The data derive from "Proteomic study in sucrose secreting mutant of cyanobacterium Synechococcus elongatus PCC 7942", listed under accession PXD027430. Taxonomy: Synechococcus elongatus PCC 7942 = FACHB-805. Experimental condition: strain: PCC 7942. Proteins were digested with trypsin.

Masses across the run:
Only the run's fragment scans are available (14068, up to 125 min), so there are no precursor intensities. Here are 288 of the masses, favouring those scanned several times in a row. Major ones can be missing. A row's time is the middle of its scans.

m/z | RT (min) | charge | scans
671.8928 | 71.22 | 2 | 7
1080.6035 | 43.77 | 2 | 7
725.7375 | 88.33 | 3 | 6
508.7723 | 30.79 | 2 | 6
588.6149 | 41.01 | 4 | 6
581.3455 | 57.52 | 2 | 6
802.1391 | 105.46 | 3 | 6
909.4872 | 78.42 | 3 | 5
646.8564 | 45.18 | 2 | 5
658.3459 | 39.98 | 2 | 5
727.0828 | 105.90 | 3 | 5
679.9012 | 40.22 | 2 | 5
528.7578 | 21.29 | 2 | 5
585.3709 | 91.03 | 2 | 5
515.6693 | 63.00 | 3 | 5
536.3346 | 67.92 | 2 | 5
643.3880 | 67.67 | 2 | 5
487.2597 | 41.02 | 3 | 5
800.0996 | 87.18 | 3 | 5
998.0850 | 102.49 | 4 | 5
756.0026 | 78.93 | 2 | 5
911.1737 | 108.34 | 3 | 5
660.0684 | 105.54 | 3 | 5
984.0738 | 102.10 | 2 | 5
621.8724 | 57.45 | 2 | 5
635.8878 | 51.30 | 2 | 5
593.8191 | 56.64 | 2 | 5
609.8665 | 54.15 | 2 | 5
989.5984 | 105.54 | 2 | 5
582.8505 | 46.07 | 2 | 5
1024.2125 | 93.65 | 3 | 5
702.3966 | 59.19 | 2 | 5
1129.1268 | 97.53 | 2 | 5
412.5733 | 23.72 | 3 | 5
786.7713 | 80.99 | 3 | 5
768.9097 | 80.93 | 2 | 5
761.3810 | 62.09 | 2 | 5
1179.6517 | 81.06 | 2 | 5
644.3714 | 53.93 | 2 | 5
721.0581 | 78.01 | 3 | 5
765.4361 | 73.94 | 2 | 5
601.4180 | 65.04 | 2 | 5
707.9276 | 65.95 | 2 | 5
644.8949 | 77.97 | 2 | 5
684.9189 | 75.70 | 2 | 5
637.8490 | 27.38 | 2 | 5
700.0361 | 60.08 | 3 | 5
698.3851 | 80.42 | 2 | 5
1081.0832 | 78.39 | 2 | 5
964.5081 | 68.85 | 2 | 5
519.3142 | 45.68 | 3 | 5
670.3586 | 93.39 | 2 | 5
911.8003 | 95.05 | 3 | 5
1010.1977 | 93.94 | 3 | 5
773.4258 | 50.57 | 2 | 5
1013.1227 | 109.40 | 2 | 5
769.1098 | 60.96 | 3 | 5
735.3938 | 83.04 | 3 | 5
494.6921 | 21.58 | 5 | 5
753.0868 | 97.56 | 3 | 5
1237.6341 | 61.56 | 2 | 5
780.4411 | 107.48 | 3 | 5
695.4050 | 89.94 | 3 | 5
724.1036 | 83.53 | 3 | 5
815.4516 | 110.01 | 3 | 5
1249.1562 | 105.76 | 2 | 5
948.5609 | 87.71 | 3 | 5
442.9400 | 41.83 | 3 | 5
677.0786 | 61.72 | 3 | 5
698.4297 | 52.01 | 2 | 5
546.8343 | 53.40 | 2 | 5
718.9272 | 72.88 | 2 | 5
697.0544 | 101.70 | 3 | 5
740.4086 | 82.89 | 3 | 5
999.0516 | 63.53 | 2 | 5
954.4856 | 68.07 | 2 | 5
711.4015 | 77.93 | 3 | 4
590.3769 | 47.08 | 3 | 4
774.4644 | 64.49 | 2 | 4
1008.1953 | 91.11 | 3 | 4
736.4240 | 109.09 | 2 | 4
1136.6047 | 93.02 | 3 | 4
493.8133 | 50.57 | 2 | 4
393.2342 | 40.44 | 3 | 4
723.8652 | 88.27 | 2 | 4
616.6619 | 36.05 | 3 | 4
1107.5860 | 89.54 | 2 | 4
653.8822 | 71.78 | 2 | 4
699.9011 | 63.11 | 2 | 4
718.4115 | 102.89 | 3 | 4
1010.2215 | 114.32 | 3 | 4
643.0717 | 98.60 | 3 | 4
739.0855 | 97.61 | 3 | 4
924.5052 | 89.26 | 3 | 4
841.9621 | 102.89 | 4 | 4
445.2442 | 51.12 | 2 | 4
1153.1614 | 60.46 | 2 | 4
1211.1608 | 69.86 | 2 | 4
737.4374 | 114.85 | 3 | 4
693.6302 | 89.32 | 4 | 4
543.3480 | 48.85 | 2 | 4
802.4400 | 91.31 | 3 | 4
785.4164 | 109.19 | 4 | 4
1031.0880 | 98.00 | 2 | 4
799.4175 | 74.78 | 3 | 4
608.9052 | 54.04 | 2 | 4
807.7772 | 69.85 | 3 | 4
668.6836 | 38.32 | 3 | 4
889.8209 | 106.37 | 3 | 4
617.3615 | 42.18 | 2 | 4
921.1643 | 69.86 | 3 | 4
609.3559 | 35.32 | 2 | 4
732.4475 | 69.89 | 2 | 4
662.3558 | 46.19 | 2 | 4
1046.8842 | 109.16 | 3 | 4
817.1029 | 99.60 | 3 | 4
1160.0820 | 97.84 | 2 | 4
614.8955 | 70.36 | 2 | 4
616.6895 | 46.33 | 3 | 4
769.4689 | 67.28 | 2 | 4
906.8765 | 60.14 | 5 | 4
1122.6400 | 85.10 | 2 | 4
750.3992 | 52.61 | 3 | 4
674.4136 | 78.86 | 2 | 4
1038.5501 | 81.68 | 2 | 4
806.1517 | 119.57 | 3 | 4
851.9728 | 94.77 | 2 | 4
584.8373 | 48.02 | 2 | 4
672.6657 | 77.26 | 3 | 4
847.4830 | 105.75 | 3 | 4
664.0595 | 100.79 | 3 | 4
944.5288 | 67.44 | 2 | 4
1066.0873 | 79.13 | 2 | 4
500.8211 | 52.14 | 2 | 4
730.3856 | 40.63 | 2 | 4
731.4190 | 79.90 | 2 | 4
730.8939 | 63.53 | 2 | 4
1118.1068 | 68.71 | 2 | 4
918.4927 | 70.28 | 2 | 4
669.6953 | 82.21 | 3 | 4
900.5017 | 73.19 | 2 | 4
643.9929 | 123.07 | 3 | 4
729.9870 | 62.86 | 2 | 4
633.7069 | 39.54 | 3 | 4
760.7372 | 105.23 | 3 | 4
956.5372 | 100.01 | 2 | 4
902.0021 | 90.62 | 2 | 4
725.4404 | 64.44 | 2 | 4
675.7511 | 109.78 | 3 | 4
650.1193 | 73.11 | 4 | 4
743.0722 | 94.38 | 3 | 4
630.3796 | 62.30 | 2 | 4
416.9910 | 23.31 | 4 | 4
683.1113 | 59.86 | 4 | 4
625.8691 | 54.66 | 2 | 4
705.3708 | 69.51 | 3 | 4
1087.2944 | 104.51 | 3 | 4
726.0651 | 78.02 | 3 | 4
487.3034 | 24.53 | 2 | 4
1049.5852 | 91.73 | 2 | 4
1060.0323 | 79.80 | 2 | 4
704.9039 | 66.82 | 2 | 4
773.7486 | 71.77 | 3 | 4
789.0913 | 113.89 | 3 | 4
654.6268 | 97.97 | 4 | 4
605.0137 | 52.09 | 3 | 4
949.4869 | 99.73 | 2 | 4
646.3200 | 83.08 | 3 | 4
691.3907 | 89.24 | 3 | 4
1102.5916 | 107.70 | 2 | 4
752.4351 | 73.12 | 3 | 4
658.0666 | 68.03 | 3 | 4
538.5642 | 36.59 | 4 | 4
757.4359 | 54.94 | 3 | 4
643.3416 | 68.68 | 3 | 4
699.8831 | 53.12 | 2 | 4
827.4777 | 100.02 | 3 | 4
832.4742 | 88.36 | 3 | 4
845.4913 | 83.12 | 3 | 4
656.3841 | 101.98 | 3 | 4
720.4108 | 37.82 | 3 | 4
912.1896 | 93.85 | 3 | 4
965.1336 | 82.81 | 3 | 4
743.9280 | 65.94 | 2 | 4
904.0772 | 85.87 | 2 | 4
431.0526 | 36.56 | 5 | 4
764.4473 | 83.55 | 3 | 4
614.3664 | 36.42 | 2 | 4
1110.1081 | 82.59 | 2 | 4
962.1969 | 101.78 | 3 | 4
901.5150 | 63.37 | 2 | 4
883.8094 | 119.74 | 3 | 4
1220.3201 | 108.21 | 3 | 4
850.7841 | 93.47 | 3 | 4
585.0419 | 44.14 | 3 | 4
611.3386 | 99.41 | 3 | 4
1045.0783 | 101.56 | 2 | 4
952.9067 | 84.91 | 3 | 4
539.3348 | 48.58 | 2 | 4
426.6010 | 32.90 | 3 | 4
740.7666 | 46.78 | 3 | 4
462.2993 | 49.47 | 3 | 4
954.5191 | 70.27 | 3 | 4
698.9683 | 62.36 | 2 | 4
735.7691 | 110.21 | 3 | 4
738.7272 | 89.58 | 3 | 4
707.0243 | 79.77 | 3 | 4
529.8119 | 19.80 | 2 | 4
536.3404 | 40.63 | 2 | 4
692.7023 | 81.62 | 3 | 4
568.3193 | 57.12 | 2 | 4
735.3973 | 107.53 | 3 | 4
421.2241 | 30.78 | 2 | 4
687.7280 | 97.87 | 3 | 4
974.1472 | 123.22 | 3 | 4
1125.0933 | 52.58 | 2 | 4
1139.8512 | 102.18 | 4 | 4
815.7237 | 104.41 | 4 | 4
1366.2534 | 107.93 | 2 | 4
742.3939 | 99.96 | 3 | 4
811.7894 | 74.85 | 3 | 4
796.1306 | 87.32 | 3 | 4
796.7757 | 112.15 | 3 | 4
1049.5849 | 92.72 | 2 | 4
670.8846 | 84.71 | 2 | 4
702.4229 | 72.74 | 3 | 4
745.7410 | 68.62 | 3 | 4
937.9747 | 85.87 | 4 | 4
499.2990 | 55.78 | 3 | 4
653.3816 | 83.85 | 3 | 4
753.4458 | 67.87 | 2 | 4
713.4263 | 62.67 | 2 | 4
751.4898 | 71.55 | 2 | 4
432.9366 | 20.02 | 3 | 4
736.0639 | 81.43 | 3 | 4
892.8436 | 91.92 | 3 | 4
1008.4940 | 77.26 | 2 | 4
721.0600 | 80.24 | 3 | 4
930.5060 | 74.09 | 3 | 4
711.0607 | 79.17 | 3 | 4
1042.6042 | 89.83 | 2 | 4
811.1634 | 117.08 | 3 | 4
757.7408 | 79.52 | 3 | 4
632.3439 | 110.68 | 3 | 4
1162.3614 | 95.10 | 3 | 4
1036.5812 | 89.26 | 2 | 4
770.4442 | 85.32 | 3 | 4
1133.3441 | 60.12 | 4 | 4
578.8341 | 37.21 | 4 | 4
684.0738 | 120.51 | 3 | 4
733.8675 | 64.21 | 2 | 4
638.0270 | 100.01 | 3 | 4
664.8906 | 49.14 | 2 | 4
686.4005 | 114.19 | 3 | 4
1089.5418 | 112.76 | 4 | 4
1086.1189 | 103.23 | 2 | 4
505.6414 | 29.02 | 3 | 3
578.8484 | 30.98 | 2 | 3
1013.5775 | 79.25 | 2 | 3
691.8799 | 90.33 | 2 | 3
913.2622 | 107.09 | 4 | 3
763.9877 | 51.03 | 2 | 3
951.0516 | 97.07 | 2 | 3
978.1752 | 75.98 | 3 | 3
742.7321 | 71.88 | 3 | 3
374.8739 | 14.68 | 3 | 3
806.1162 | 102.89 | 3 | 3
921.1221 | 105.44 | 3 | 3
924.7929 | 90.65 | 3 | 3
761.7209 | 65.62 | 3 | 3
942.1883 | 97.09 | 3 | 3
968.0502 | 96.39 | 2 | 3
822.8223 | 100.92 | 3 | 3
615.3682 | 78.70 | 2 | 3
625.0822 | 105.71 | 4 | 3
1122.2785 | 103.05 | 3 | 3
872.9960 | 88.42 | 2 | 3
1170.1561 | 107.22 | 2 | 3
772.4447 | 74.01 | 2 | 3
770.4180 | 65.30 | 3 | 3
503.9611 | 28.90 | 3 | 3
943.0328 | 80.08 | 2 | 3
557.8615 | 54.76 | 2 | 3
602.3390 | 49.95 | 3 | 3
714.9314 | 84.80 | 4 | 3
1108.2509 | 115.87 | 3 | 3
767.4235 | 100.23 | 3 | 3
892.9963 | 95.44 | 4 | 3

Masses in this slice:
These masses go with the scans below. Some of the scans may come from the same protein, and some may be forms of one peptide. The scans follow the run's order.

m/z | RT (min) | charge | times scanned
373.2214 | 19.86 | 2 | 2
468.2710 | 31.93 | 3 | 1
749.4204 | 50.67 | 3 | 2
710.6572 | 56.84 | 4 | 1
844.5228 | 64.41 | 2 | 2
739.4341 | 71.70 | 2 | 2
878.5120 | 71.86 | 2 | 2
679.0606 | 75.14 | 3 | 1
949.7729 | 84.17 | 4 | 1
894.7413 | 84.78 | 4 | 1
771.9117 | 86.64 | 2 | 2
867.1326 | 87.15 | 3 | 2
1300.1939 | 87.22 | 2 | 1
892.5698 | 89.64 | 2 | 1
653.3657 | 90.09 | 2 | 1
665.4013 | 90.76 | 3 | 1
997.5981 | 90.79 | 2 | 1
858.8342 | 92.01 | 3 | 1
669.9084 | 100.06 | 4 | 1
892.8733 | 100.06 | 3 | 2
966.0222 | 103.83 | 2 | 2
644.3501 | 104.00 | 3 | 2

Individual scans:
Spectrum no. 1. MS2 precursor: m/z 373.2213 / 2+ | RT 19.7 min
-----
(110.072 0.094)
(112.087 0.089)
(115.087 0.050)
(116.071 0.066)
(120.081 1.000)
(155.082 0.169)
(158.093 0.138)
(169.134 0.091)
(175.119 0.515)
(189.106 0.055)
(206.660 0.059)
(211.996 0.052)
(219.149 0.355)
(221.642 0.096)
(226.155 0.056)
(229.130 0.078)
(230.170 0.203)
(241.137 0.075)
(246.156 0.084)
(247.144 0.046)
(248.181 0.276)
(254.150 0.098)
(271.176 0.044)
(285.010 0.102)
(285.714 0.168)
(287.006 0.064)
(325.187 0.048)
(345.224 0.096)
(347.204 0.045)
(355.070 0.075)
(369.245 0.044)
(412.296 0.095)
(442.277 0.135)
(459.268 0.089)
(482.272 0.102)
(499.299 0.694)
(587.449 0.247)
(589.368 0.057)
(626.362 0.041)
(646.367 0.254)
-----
What it could be: unassigned

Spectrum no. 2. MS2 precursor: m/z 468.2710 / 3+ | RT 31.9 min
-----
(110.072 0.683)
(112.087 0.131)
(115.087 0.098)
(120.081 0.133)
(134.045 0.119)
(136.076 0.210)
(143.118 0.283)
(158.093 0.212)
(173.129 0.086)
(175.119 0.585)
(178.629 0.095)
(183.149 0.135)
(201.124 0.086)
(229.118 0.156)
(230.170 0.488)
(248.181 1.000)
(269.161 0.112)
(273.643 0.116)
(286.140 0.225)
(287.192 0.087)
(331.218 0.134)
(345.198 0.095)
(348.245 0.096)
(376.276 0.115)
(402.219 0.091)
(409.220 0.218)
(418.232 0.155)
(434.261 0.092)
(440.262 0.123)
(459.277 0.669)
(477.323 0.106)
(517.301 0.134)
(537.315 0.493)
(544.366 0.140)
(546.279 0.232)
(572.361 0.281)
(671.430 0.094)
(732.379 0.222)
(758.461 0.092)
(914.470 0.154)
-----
What it could be: {"[TMT6plex]-TQIVSVHSFR": "high"}
Fragment annotation:
110.07  H immonium
112.09  R-NH3 immonium
120.08  F immonium
158.09  y1-NH3+
175.12  y1+
230.17  tag ion
273.64  y4++
331.22  b1+
409.22  y3+
459.28  b2+
544.37  a3+
546.28  y4+
572.36  b3+
671.43  b4+
732.38  y6+
758.46  b5+

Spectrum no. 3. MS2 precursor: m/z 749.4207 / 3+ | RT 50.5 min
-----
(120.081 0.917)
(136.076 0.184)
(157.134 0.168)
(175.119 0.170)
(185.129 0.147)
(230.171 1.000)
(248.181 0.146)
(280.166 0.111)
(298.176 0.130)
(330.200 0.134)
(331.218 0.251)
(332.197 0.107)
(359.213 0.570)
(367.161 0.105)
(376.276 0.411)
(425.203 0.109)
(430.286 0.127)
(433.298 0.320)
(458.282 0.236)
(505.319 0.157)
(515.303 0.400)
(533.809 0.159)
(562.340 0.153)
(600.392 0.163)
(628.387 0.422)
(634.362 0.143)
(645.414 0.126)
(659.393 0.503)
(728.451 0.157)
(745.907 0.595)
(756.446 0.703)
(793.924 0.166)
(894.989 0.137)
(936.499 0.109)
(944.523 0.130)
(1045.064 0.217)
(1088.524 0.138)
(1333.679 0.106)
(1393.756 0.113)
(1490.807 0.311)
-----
What it could be: {"[TMT6plex]-EVGLQPPTEIYREEK[TMT6plex]": "high"}
Fragment annotation:
136.08  Y immonium
230.17  tag ion
331.22  a1+
359.21  b1+
376.28  y1+
425.20  internal PPTE
430.29  a2+
458.28  b2+
505.32  y2+
515.30  b3+
533.81  y6++
600.39  a4+
628.39  b4+
634.36  y3+
728.45  a5+
745.91  y10++
756.45  b5+
894.99  y13++
936.50  y5-NH3+
944.52  y14++
1393.76  y9+
1490.81  y10+

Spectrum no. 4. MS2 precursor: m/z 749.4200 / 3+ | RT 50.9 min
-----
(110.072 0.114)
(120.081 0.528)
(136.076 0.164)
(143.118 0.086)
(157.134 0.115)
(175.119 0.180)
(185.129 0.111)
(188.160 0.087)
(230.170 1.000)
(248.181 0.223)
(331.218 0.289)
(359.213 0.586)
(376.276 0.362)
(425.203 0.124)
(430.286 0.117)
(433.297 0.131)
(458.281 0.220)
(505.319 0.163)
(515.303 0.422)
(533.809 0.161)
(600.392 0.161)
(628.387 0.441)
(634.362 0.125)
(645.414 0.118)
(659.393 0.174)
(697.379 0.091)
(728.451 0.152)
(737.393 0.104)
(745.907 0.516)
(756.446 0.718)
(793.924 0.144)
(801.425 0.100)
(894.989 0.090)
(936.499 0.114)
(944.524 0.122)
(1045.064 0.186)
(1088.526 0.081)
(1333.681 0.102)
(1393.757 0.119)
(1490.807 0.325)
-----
The same precursor as scan 3 and at about the same time. The peaks in common include that scan's y2+, y3+, y6++, y9+, y10+, y10++, y13++ and y14++.
What it could be: {"[TMT6plex]-EVGLQPPTEIYREEK[TMT6plex]": "high"}
Fragment annotation:
136.08  Y immonium
230.17  tag ion
331.22  a1+
359.21  b1+
376.28  y1+
425.20  internal PPTE
430.29  a2+
458.28  b2+
505.32  y2+
515.30  b3+
533.81  y6++
600.39  a4+
628.39  b4+
634.36  y3+
697.38  y9++
728.45  a5+
737.39  y10-NH3++
745.91  y10++
756.45  b5+
801.43  y11-NH3++
894.99  y13++
936.50  y5-NH3+
944.52  y14++
1393.76  y9+
1490.81  y10+

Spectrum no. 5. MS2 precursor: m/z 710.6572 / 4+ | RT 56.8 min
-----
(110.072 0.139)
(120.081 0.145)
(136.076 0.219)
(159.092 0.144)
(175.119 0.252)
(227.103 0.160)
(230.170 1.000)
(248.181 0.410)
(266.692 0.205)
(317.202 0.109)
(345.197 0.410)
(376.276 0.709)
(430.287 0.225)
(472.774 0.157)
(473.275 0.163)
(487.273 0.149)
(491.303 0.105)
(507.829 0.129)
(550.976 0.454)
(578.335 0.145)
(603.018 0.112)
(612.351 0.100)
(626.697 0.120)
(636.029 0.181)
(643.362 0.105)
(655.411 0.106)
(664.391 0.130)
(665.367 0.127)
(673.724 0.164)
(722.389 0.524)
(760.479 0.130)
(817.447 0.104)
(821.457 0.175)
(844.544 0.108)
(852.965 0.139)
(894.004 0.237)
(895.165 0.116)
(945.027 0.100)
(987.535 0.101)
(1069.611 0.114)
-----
What it could be: {"[TMT6plex]-SIPVQLSDRRPGDAIALVGSSDK[TMT6plex]": "high"}
Fragment annotation:
230.17  tag ion
317.20  b1+
376.28  y1+
430.29  b2+
491.30  y2+
550.98  b13+++
578.34  y3+
612.35  b15+++
636.03  b16+++
665.37  y4+
673.72  b17+++
722.39  y5+
817.45  b13-NH3++
821.46  y6+
852.97  b14-NH3++
945.03  b16-NH3++
1069.61  b8+

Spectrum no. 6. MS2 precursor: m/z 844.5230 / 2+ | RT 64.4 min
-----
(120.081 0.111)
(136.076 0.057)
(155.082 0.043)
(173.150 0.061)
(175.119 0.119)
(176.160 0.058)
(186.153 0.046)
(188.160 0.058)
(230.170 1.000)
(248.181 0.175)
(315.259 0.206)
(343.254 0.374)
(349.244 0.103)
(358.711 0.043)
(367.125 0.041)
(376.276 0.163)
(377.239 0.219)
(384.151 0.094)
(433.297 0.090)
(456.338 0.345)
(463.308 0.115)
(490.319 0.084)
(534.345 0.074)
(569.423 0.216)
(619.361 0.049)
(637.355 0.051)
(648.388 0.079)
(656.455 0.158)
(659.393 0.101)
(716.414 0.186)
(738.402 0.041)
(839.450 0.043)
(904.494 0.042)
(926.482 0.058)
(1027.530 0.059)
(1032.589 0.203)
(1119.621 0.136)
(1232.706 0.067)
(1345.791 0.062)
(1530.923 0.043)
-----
What it could be: {"[TMT6plex]-ILLSPSSLNASK[TMT6plex]": "high"}
Fragment annotation:
230.17  tag ion
315.26  a1+
343.25  b1+
376.28  y1+
456.34  b2+
463.31  y2+
534.35  y3+
569.42  b3+
648.39  y4+
656.46  b4+
1032.59  y8+
1119.62  y9+
1232.71  y10+
1345.79  y11+

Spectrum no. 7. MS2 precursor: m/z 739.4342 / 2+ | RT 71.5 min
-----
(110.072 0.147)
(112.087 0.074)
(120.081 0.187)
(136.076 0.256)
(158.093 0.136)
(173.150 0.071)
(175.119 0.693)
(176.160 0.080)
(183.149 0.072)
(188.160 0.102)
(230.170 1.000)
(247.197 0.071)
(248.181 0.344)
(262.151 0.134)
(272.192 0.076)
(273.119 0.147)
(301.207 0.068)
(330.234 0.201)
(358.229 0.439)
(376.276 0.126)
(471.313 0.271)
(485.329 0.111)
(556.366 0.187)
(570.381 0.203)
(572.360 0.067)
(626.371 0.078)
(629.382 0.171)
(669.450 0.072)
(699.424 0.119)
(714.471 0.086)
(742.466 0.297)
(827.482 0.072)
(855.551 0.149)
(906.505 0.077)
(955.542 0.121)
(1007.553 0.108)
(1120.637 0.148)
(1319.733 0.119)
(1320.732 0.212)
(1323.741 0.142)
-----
What it could be: {"[TMT6plex]-QLTGLIYGLDR": "high"}
Fragment annotation:
112.09  R-NH3 immonium
136.08  Y immonium
158.09  y1-NH3+
175.12  y1+
230.17  tag ion
273.12  y2-NH3+
330.23  a1+
358.23  b1+
471.31  b2+
572.36  b3+
629.38  b4+
714.47  a5+
742.47  b5+
855.55  b6+
906.51  y8+
1007.55  y9+
1120.64  y10+

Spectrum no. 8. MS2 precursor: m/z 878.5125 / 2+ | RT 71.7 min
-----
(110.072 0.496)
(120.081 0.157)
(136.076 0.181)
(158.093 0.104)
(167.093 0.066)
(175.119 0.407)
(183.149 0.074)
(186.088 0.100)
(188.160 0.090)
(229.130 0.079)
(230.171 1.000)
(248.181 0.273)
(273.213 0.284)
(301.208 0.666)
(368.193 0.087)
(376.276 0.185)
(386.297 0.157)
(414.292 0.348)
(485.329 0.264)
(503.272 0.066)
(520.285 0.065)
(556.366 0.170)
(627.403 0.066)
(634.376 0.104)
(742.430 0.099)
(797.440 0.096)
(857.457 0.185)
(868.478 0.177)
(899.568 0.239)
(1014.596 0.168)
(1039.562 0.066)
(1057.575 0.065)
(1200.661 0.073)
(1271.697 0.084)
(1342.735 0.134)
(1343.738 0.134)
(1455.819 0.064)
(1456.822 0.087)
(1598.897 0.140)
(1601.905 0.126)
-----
What it could be: {"[TMT6plex]-AIAAADDVTLVGAIAR": "high"}
Fragment annotation:
158.09  y1-NH3+
175.12  y1+
229.13  y2-NH3+
230.17  tag ion
273.21  a1+
301.21  b1+
386.30  a2+
414.29  b2+
485.33  b3+
556.37  b4+
627.40  b5+
742.43  b6+
857.46  b7+
899.57  y9+
1014.60  y10+
1039.56  b9-H2O+
1057.58  b9+
1200.66  y12+
1271.70  y13+
1342.74  y14+
1343.74  y14+ isotope
1455.82  y15+
1456.82  y15+ isotope

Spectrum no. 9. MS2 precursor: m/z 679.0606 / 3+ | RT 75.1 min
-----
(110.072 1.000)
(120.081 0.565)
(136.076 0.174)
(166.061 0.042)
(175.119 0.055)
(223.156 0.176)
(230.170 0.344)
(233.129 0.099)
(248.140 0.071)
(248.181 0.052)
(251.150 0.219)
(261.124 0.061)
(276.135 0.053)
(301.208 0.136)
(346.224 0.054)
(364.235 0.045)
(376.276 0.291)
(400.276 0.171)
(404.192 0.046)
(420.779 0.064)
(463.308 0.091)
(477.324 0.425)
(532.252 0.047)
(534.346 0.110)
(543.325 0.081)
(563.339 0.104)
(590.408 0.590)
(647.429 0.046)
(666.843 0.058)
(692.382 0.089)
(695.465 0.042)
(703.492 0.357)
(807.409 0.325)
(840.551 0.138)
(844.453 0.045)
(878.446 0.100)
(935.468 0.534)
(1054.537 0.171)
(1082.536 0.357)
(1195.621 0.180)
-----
What it could be: {"[TMT6plex]-AVYEDAGFIHLLTK[TMT6plex]": "high"}
Fragment annotation:
110.07  H immonium
120.08  F immonium
136.08  Y immonium
223.16  internal IH-CO
230.17  tag ion
251.15  internal IH
276.14  internal AGF
301.21  b1+
364.24  internal IHL
376.28  y1+
400.28  b2+
420.78  y5++
477.32  y2+
563.34  b3+
590.41  y3+
666.84  b10++
692.38  b4+
703.49  y4+
807.41  b5+
840.55  y5+
878.45  b6+
935.47  b7+
1054.54  a8+
1082.54  b8+
1195.62  b9+

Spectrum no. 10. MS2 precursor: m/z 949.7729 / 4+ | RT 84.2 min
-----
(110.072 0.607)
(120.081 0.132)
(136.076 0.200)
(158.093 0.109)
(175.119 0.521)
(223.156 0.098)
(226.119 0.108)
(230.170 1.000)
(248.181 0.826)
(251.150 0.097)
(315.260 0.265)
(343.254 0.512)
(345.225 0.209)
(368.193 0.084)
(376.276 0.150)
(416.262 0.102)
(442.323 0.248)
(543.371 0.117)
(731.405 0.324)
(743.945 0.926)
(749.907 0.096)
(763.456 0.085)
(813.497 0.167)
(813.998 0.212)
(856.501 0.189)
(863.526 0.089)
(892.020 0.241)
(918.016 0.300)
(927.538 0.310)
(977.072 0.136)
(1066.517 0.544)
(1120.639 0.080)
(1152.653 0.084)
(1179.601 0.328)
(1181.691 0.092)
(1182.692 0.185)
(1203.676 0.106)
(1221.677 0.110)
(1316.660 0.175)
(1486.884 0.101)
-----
What it could be: {"[TMT6plex]-IYVTLRPSVLDPAGAAVQTGLQHLGYDSVEQIR": "fairly high"}
Fragment annotation:
110.07  H immonium
136.08  Y immonium
158.09  y1-NH3+
175.12  y1+
223.16  internal HL-CO
226.12  internal PAG
230.17  tag ion
251.15  internal HL
315.26  a1+
343.25  b1+
368.19  internal PAGAA
416.26  y3+
731.41  y6+
743.95  b11++
856.50  b14++
892.02  b15++
927.54  b16++
977.07  b17++
1066.52  y9+
1179.60  y10+
1316.66  y11+
1486.88  b11+

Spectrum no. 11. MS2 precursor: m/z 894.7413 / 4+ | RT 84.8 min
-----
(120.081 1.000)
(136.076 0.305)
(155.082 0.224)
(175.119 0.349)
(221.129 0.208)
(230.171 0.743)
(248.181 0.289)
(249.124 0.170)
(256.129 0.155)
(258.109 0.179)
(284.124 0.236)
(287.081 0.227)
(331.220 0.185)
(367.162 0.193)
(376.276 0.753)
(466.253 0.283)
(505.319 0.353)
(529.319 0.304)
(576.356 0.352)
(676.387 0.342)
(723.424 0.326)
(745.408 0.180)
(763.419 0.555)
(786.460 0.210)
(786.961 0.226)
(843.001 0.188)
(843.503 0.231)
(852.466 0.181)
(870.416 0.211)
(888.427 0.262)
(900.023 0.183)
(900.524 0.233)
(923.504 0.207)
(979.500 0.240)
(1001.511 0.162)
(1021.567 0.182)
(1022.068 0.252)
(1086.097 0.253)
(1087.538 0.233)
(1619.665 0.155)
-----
What it could be: {"[TMT6plex]-AIAYGVRPVVGTTGLNNEQLQELAEFAEK[TMT6plex]": "fairly high"}
Fragment annotation:
120.08  F immonium
136.08  Y immonium
230.17  tag ion
376.28  y1+
505.32  y2+
529.32  b8++
576.36  y3+
723.42  y4+
786.46  b14++
786.96  b14++ isotope
843.00  b15++
843.50  b15++ isotope
852.47  y5+
900.02  b16++
900.52  b16++ isotope
923.50  y6+
1021.57  b18++
1022.07  b18++ isotope

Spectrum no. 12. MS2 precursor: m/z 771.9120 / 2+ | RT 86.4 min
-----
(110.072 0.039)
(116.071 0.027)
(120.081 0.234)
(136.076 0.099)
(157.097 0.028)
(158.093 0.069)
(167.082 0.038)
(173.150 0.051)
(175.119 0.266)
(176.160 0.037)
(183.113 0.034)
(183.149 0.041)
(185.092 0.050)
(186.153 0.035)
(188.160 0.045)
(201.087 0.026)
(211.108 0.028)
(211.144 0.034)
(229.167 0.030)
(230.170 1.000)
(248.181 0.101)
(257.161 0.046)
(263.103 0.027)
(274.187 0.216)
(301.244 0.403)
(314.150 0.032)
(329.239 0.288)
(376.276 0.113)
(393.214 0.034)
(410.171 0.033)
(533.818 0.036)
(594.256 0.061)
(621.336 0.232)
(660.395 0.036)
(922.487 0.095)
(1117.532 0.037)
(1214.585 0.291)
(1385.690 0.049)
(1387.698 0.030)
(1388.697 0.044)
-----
What it could be: {"[TMT6plex]-VPSFFDFAEVR": "high"}
Fragment annotation:
120.08  F immonium
157.10  internal PS-CO
158.09  y1-NH3+
167.08  internal PS-H2O
175.12  y1+
185.09  internal PS
201.09  internal AE
230.17  tag ion
257.16  y2-NH3+
263.10  internal FD
274.19  y2+
301.24  a1+
329.24  b1+
410.17  internal FFD
594.26  internal PSFFD
621.34  y5+
660.40  b4+
922.49  b6+
1117.53  y9+
1214.59  y10+

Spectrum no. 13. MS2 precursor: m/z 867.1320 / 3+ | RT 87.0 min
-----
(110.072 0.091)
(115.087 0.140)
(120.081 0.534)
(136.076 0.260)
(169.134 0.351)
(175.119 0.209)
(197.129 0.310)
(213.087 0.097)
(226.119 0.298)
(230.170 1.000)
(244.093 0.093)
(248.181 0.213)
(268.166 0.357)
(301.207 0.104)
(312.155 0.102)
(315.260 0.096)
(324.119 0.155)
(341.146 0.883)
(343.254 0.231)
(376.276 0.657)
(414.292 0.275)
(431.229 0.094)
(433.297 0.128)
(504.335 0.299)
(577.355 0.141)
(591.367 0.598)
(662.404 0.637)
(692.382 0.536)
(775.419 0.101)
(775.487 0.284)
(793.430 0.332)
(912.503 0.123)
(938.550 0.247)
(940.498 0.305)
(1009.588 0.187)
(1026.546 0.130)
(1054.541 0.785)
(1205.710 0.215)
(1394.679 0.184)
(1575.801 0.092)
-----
What it could be: {"[TMT6plex]-LAYDTFNPQDPVAYLASQK[TMT6plex]": "high"}
Fragment annotation:
120.08  F immonium
136.08  Y immonium
169.13  internal PV-CO
197.13  internal PV
213.09  internal DP
226.12  internal PQ
230.17  tag ion
244.09  internal QD
268.17  internal PVA
312.16  internal DPV
315.26  a1+
341.15  internal PQD
343.25  b1+
376.28  y1+
414.29  b2+
431.23  internal PVAY
504.34  y2+
577.36  b3+
591.37  y3+
662.40  y4+
692.38  b4+
775.42  b5-H2O+
775.49  y5+
793.43  b5+
912.50  a6+
938.55  y6+
940.50  b6+
1009.59  y7+
1026.55  a7+
1054.54  b7+
1205.71  y9+
1394.68  b10+

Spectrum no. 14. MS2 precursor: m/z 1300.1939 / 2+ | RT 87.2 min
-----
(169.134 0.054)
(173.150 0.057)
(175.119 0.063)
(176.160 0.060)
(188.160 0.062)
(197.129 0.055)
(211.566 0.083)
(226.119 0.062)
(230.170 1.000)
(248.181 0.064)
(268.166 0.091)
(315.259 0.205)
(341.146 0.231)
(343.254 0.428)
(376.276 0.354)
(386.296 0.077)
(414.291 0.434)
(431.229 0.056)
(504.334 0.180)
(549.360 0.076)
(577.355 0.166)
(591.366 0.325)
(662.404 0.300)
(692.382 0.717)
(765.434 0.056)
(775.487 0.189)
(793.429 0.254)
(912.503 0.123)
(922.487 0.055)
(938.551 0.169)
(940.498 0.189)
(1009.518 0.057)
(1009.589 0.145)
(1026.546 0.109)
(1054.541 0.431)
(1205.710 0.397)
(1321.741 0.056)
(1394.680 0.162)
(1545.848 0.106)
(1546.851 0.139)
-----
The same neutral mass as scan 13, in a different charge state and at about the same time. The peaks in common include that scan's y1+, y2+, y3+, y4+, y5+, y6+, y7+ and y9+.
What it could be: {"[TMT6plex]-LAYDTFNPQDPVAYLASQK[TMT6plex]": "high"}
Fragment annotation:
169.13  internal PV-CO
197.13  internal PV
226.12  internal PQ
230.17  tag ion
268.17  internal PVA
315.26  a1+
341.15  internal PQD
343.25  b1+
376.28  y1+
386.30  a2+
414.29  b2+
431.23  internal PVAY
504.33  y2+
549.36  a3+
577.36  b3+
591.37  y3+
662.40  y4+
692.38  b4+
765.43  a5+
775.49  y5+
793.43  b5+
912.50  a6+
922.49  b6-H2O+
938.55  y6+
940.50  b6+
1009.59  y7+
1026.55  a7+
1054.54  b7+
1205.71  y9+
1394.68  b10+
1545.85  y12+
1546.85  y12+ isotope

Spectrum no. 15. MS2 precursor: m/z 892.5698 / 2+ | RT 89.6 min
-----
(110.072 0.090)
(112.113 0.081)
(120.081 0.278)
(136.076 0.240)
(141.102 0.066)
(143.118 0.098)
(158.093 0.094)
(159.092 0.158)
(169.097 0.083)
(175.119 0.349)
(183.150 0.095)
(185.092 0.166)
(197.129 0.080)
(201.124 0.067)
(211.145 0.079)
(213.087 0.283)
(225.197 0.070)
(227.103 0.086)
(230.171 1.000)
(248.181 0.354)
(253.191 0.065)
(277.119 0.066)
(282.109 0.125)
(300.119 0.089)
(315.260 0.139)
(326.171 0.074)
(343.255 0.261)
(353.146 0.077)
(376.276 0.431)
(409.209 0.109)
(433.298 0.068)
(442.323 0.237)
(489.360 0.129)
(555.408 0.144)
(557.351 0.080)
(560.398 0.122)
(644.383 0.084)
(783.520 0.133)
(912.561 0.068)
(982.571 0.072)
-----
What it could be: {"[TMT6plex]-LVLLDEVNVALK[TMT6plex]": "high"}
Fragment annotation:
230.17  tag ion
315.26  a1+
343.26  b1+
376.28  y1+
442.32  b2+
489.36  y2+
555.41  b3+
560.40  y3+
783.52  b5+
912.56  b6+

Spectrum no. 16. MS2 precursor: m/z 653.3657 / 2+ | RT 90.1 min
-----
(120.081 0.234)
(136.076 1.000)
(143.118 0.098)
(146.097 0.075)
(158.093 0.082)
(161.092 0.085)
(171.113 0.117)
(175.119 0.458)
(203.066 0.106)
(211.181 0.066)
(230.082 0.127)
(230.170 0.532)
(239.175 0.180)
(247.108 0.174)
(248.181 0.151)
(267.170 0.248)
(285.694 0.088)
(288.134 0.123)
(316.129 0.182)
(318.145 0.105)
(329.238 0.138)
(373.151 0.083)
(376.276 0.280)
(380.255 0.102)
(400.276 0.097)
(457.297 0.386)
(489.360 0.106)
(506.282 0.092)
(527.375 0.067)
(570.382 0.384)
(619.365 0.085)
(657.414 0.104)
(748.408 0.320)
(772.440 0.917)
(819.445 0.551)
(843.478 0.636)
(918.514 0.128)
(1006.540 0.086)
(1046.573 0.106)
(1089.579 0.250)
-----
What it could be: {"[TMT6plex]-FELEAVAGVAA": "high"}
Fragment annotation:
120.08  F immonium
161.09  y2+
230.17  tag ion
506.28  b2+
619.37  b3+
748.41  b4+
819.45  b5+
918.51  b6+
1046.57  b8+

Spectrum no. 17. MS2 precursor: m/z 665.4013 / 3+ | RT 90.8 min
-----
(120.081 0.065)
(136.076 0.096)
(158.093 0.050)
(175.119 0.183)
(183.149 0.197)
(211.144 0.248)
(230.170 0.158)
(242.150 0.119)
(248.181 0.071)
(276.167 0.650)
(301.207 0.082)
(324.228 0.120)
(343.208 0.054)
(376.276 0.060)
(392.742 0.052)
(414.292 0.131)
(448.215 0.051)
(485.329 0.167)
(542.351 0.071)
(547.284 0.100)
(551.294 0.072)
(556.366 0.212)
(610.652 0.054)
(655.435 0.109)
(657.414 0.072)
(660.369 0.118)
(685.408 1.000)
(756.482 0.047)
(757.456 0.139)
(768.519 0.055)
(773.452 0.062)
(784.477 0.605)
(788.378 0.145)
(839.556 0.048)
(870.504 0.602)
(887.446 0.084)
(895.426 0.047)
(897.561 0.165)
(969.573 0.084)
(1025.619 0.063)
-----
What it could be: {"[TMT6plex]-AIAAEVLQVPLIVGDTR": "high"}
Fragment annotation:
158.09  y1-NH3+
175.12  y1+
183.15  internal PL-CO
211.14  internal PL
230.17  tag ion
242.15  internal LQ
276.17  y2+
301.21  b1+
324.23  internal PLI
414.29  b2+
448.22  y4+
485.33  b3+
547.28  y5+
556.37  b4+
657.41  a5+
660.37  y6+
685.41  b5+
756.48  a6+
773.45  y7+
784.48  b6+
870.50  y8+
897.56  b7+
969.57  y9+
1025.62  b8+
Likely interfering peptide: [TMT6plex]-LAQLLAAQSIPVLATTR (3+, m/z 665.74): b3+ 542.35, b4+ 655.44, y7+ 757.46, b5+ 768.52, b6+ 839.56

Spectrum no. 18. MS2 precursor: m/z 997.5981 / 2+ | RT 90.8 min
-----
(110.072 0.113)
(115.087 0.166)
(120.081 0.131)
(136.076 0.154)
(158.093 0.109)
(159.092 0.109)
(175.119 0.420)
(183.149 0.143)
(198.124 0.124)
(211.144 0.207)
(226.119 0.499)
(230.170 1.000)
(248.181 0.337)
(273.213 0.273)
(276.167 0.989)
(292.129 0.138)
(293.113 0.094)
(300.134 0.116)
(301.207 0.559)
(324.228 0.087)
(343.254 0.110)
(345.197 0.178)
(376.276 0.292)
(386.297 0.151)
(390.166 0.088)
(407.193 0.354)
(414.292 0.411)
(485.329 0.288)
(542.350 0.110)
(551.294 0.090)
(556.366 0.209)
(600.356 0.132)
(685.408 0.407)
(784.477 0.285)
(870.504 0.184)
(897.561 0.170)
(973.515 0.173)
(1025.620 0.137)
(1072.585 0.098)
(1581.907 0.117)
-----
Same neutral mass as scan 17, at another charge and at about the same time. Shared peaks include that scan's b4+, b5+, b6+, b7+, b8+, y1+, y2+ and y8+.
What it could be: {"[TMT6plex]-AIAAEVLQVPLIVGDTR": "high"}
Fragment annotation:
158.09  y1-NH3+
175.12  y1+
183.15  internal PL-CO
211.14  internal PL
230.17  tag ion
273.21  a1+
276.17  y2+
301.21  b1+
324.23  internal PLI
386.30  a2+
414.29  b2+
485.33  b3+
556.37  b4+
685.41  b5+
784.48  b6+
870.50  y8+
897.56  b7+
1025.62  b8+

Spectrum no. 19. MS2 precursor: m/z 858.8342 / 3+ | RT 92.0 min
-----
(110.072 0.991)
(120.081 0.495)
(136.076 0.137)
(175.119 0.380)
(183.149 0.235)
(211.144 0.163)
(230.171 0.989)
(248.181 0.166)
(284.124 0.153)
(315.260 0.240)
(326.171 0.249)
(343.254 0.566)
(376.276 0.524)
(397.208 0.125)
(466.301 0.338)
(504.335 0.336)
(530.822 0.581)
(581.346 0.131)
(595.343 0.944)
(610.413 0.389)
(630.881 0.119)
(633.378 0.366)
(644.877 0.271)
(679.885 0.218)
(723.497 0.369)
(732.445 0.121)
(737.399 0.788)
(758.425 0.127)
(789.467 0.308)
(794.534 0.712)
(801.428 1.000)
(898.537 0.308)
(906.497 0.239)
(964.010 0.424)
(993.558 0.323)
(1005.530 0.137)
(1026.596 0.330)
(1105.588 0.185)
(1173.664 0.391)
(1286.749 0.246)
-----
What it could be: {"[TMT6plex]-LPGLIAHEEVIFGAPGEILTLR": "high"}
Fragment annotation:
110.07  H immonium
120.08  F immonium
175.12  y1+
230.17  tag ion
284.12  internal PGE
315.26  a1+
343.25  b1+
397.21  internal PGEI
466.30  b7++
530.82  b8++
595.34  b9++
610.41  b4+
644.88  b10++
723.50  b5+
794.53  b6+
898.54  y8+
1026.60  y10+
1173.66  y11+
1286.75  y12+
Likely interfering peptide: [TMT6plex]-ILNYVRPASDDQPLDTLSLVGFGVEQK[TMT6plex] (4+, m/z 858.98): y1+ 376.28, y2+ 504.34, y3+ 633.38, y4+ 732.45, y5+ 789.47, y7+ 993.56

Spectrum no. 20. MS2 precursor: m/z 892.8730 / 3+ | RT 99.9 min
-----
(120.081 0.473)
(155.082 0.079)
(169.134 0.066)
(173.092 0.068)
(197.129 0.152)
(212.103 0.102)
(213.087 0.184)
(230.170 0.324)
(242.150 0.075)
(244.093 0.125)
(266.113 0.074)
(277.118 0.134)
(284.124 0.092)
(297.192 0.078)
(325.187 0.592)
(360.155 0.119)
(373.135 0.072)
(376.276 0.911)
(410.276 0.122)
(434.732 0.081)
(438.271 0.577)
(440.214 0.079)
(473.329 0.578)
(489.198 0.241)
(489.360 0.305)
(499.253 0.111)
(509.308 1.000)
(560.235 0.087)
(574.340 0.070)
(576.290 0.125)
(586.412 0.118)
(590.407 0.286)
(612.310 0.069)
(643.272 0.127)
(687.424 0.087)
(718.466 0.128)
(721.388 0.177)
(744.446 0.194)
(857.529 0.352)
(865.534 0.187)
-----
What it could be: {"[TMT6plex]-TSGVLGLPNLDQQALIQILPK[TMT6plex]": "fairly high"}
Fragment annotation:
230.17  tag ion
325.19  internal LPN
376.28  y1+
438.27  internal LPNL
440.21  internal PNLD
473.33  y2+
574.34  b4+
586.41  y3+
687.42  b5+
744.45  b6+
857.53  b7+

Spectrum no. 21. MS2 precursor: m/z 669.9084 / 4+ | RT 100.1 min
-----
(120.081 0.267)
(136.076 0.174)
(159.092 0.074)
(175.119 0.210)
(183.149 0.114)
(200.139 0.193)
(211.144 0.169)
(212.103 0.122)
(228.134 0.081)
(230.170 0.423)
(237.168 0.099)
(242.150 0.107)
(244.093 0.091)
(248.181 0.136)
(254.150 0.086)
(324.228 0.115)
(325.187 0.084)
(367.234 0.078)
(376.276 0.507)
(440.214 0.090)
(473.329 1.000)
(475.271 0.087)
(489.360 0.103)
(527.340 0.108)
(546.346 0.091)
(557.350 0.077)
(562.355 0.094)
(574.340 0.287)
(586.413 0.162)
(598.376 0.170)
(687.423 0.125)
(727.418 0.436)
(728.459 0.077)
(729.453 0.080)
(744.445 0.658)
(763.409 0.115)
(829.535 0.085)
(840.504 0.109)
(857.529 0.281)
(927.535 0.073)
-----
Same neutral mass as scan 20, in a different charge state and at about the same time. Recurring here: scan 20's b4+, b5+, b6+, b7+, y1+, y2+ and y3+.
What it could be: {"[TMT6plex]-TSGVLGLPNLDQQALIQILPK[TMT6plex]": "fairly high"}
Fragment annotation:
183.15  internal LP-CO
200.14  internal NL-CO
211.14  internal LP
212.10  internal PN
228.13  internal NL
230.17  tag ion
237.17  y2++
242.15  internal IQ
244.09  internal DQ
324.23  internal ILP
325.19  internal LPN
376.28  y1+
440.21  internal PNLD
473.33  y2+
475.27  b3+
546.35  a4+
574.34  b4+
586.41  y3+
687.42  b5+
744.45  b6+
829.54  a7+
857.53  b7+

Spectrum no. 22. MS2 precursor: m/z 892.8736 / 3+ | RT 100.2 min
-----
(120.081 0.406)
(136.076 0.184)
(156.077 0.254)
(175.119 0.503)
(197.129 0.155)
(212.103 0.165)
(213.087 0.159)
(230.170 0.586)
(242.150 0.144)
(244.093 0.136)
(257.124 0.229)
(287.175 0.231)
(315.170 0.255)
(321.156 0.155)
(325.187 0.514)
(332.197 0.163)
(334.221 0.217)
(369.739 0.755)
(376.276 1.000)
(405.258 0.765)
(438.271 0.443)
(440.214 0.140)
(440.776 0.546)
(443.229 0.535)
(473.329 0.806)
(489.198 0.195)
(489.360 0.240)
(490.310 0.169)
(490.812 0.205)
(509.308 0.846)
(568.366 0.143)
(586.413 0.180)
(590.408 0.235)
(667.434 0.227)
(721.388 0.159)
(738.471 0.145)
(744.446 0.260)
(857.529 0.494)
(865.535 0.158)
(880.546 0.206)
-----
The same precursor as scan 20 and at about the same time. The peaks in common include that scan's b6+, b7+, y1+, y2+ and y3+.
What it could be: {"[TMT6plex]-TSGVLGLPNLDQQALIQILPK[TMT6plex]": "fairly high"}
Fragment annotation:
230.17  tag ion
325.19  internal LPN
376.28  y1+
438.27  internal LPNL
440.21  internal PNLD
473.33  y2+
586.41  y3+
744.45  b6+
857.53  b7+

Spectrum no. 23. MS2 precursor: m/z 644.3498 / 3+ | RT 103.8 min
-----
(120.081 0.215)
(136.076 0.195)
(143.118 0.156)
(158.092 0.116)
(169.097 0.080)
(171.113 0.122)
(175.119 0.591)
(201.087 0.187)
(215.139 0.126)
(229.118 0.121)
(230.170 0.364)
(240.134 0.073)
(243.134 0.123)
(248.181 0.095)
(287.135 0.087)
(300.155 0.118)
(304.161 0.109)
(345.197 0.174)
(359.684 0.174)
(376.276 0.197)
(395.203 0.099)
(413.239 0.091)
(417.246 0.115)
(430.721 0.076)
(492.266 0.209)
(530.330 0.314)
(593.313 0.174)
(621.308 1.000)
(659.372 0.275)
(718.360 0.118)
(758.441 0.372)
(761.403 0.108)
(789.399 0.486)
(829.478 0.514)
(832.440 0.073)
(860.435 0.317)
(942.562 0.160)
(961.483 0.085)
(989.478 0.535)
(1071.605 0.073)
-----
What it could be: {"[TMT6plex]-DFEPAAEIAVELLER": "high"}
Fragment annotation:
120.08  F immonium
143.12  internal AV-CO
158.09  y1-NH3+
169.10  internal PA
171.11  internal AV
175.12  y1+
201.09  internal AE
215.14  internal EI-CO
229.12  internal VE
230.17  tag ion
240.13  internal PAA
243.13  internal EI
287.14  y2-NH3+
300.16  internal AVE
304.16  y2+
345.20  b1+
413.24  internal EIAV
417.25  y3+
492.27  b2+
530.33  y4+
593.31  a3+
621.31  b3+
659.37  y5+
718.36  b4+
758.44  y6+
761.40  a5+
789.40  b5+
829.48  y7+
832.44  a6+
860.44  b6+
942.56  y8+
961.48  a7+
989.48  b7+
1071.61  y9+

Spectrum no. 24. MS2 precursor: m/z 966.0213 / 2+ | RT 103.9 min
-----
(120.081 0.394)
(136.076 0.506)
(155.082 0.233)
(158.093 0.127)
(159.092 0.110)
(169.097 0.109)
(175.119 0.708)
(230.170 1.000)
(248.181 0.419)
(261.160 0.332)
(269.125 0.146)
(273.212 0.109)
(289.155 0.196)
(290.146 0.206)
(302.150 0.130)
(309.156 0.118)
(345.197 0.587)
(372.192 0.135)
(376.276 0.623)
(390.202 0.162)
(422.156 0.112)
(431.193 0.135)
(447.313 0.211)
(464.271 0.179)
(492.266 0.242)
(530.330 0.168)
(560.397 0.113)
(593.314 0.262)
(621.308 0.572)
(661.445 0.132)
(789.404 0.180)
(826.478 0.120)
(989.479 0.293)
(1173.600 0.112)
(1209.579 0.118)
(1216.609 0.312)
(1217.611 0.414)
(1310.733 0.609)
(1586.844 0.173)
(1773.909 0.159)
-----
Same neutral mass as scan 23, in a different charge state and at about the same time. Recurring here: scan 23's b1+, b2+, b3+, b5+, b7+, y1+ and y4+.
What it could be: {"[TMT6plex]-DFEPAAEIAVELLER": "high"}
Fragment annotation:
120.08  F immonium
158.09  y1-NH3+
169.10  internal PA
175.12  y1+
230.17  tag ion
345.20  b1+
464.27  a2+
492.27  b2+
530.33  y4+
593.31  a3+
621.31  b3+
789.40  b5+
989.48  b7+
1173.60  b9+
1310.73  y12+
1586.84  y14+

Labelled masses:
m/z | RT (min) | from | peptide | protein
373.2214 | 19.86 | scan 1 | no label | -
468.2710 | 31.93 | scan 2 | [TMT6plex]-TQIVSVHSFR | Probable cell division inhibitor MinD (Q31RR7)
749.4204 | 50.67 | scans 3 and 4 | [TMT6plex]-EVGLQPPTEIYREEK[TMT6plex] | ABC-type nitrate/sulfonate/bicarbonate transport systems periplasmic components-like (Q31LD2)
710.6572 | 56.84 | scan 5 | [TMT6plex]-SIPVQLSDRRPGDAIALVGSSDK[TMT6plex] | UDP-glucose 4-epimerase (Q31RG7)
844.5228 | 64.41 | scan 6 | [TMT6plex]-ILLSPSSLNASK[TMT6plex] | Probable cell division inhibitor MinD (Q31RR7)
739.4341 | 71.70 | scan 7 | [TMT6plex]-QLTGLIYGLDR | dapB
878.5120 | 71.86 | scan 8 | [TMT6plex]-AIAAADDVTLVGAIAR | dapB
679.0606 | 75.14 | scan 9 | [TMT6plex]-AVYEDAGFIHLLTK[TMT6plex] | ABC-type nitrate/sulfonate/bicarbonate transport systems periplasmic components-like (Q31LD2)
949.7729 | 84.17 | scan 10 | [TMT6plex]-IYVTLRPSVLDPAGAAVQTGLQHLGYDSVEQIR | purS
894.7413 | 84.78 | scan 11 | [TMT6plex]-AIAYGVRPVVGTTGLNNEQLQELAEFAEK[TMT6plex] | dapB
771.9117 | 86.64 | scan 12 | [TMT6plex]-VPSFFDFAEVR | Probable cell division inhibitor MinD (Q31RR7)
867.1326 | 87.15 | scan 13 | [TMT6plex]-LAYDTFNPQDPVAYLASQK[TMT6plex] | ABC-type nitrate/sulfonate/bicarbonate transport systems periplasmic components-like (Q31LD2)
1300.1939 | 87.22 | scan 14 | [TMT6plex]-LAYDTFNPQDPVAYLASQK[TMT6plex] | ABC-type nitrate/sulfonate/bicarbonate transport systems periplasmic components-like (Q31LD2)
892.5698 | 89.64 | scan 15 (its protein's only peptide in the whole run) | [TMT6plex]-LVLLDEVNVALK[TMT6plex] | Cob(I)yrinic acid a,c-diamide adenosyltransferase (Q31PN2) (rests on one peptide)
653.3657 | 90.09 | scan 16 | [TMT6plex]-FELEAVAGVAA | purS
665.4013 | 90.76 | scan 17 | [TMT6plex]-AIAAEVLQVPLIVGDTR | UDP-glucose 4-epimerase (Q31RG7)
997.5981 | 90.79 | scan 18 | [TMT6plex]-AIAAEVLQVPLIVGDTR | UDP-glucose 4-epimerase (Q31RG7)
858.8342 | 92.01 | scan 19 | [TMT6plex]-LPGLIAHEEVIFGAPGEILTLR | dapB
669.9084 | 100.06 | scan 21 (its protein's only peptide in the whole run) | [TMT6plex]-TSGVLGLPNLDQQALIQILPK[TMT6plex] | Response regulator receiver domain protein (CheY-like) (Q31RC2) (rests on one peptide)
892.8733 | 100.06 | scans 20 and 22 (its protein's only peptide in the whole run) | [TMT6plex]-TSGVLGLPNLDQQALIQILPK[TMT6plex] | Response regulator receiver domain protein (CheY-like) (Q31RC2) (rests on one peptide)
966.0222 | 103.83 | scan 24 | [TMT6plex]-DFEPAAEIAVELLER | surE
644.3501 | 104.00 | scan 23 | [TMT6plex]-DFEPAAEIAVELLER | surE

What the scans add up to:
- Scans 2, 6 and 12: 3 peptides of Probable cell division inhibitor MinD (Synpcc7942_0220, Q31RR7). These scans cover residues 2-11, 90-101 and 189-199 of its 252 residues.
- Scans 3, 4, 9, 13 and 14: 3 peptides of ABC-type nitrate/sulfonate/bicarbonate transport systems periplasmic components-like (Synpcc7942_2107, Q31LD2). These scans cover residues 337-350 and 491-524 of its 529 residues.
- Scans 5, 17 and 18: 2 peptides of UDP-glucose 4-epimerase (Synpcc7942_0320, Q31RG7). These scans cover residues 42-58 and 278-300 of its 332 residues.
- Scans 7, 8, 11 and 19: 4 peptides of 4-hydroxy-tetrahydrodipicolinate reductase (dapB, Q31LA3). These scans cover residues 23-38, 96-124, 218-239 and 261-271 of its 273 residues.
- Scans 10 and 16: 2 peptides of Phosphoribosylformylglycinamidine synthase subunit PurS (purS, Q31Q19). These scans cover residues 8-40 and 79-89 of its 89 residues.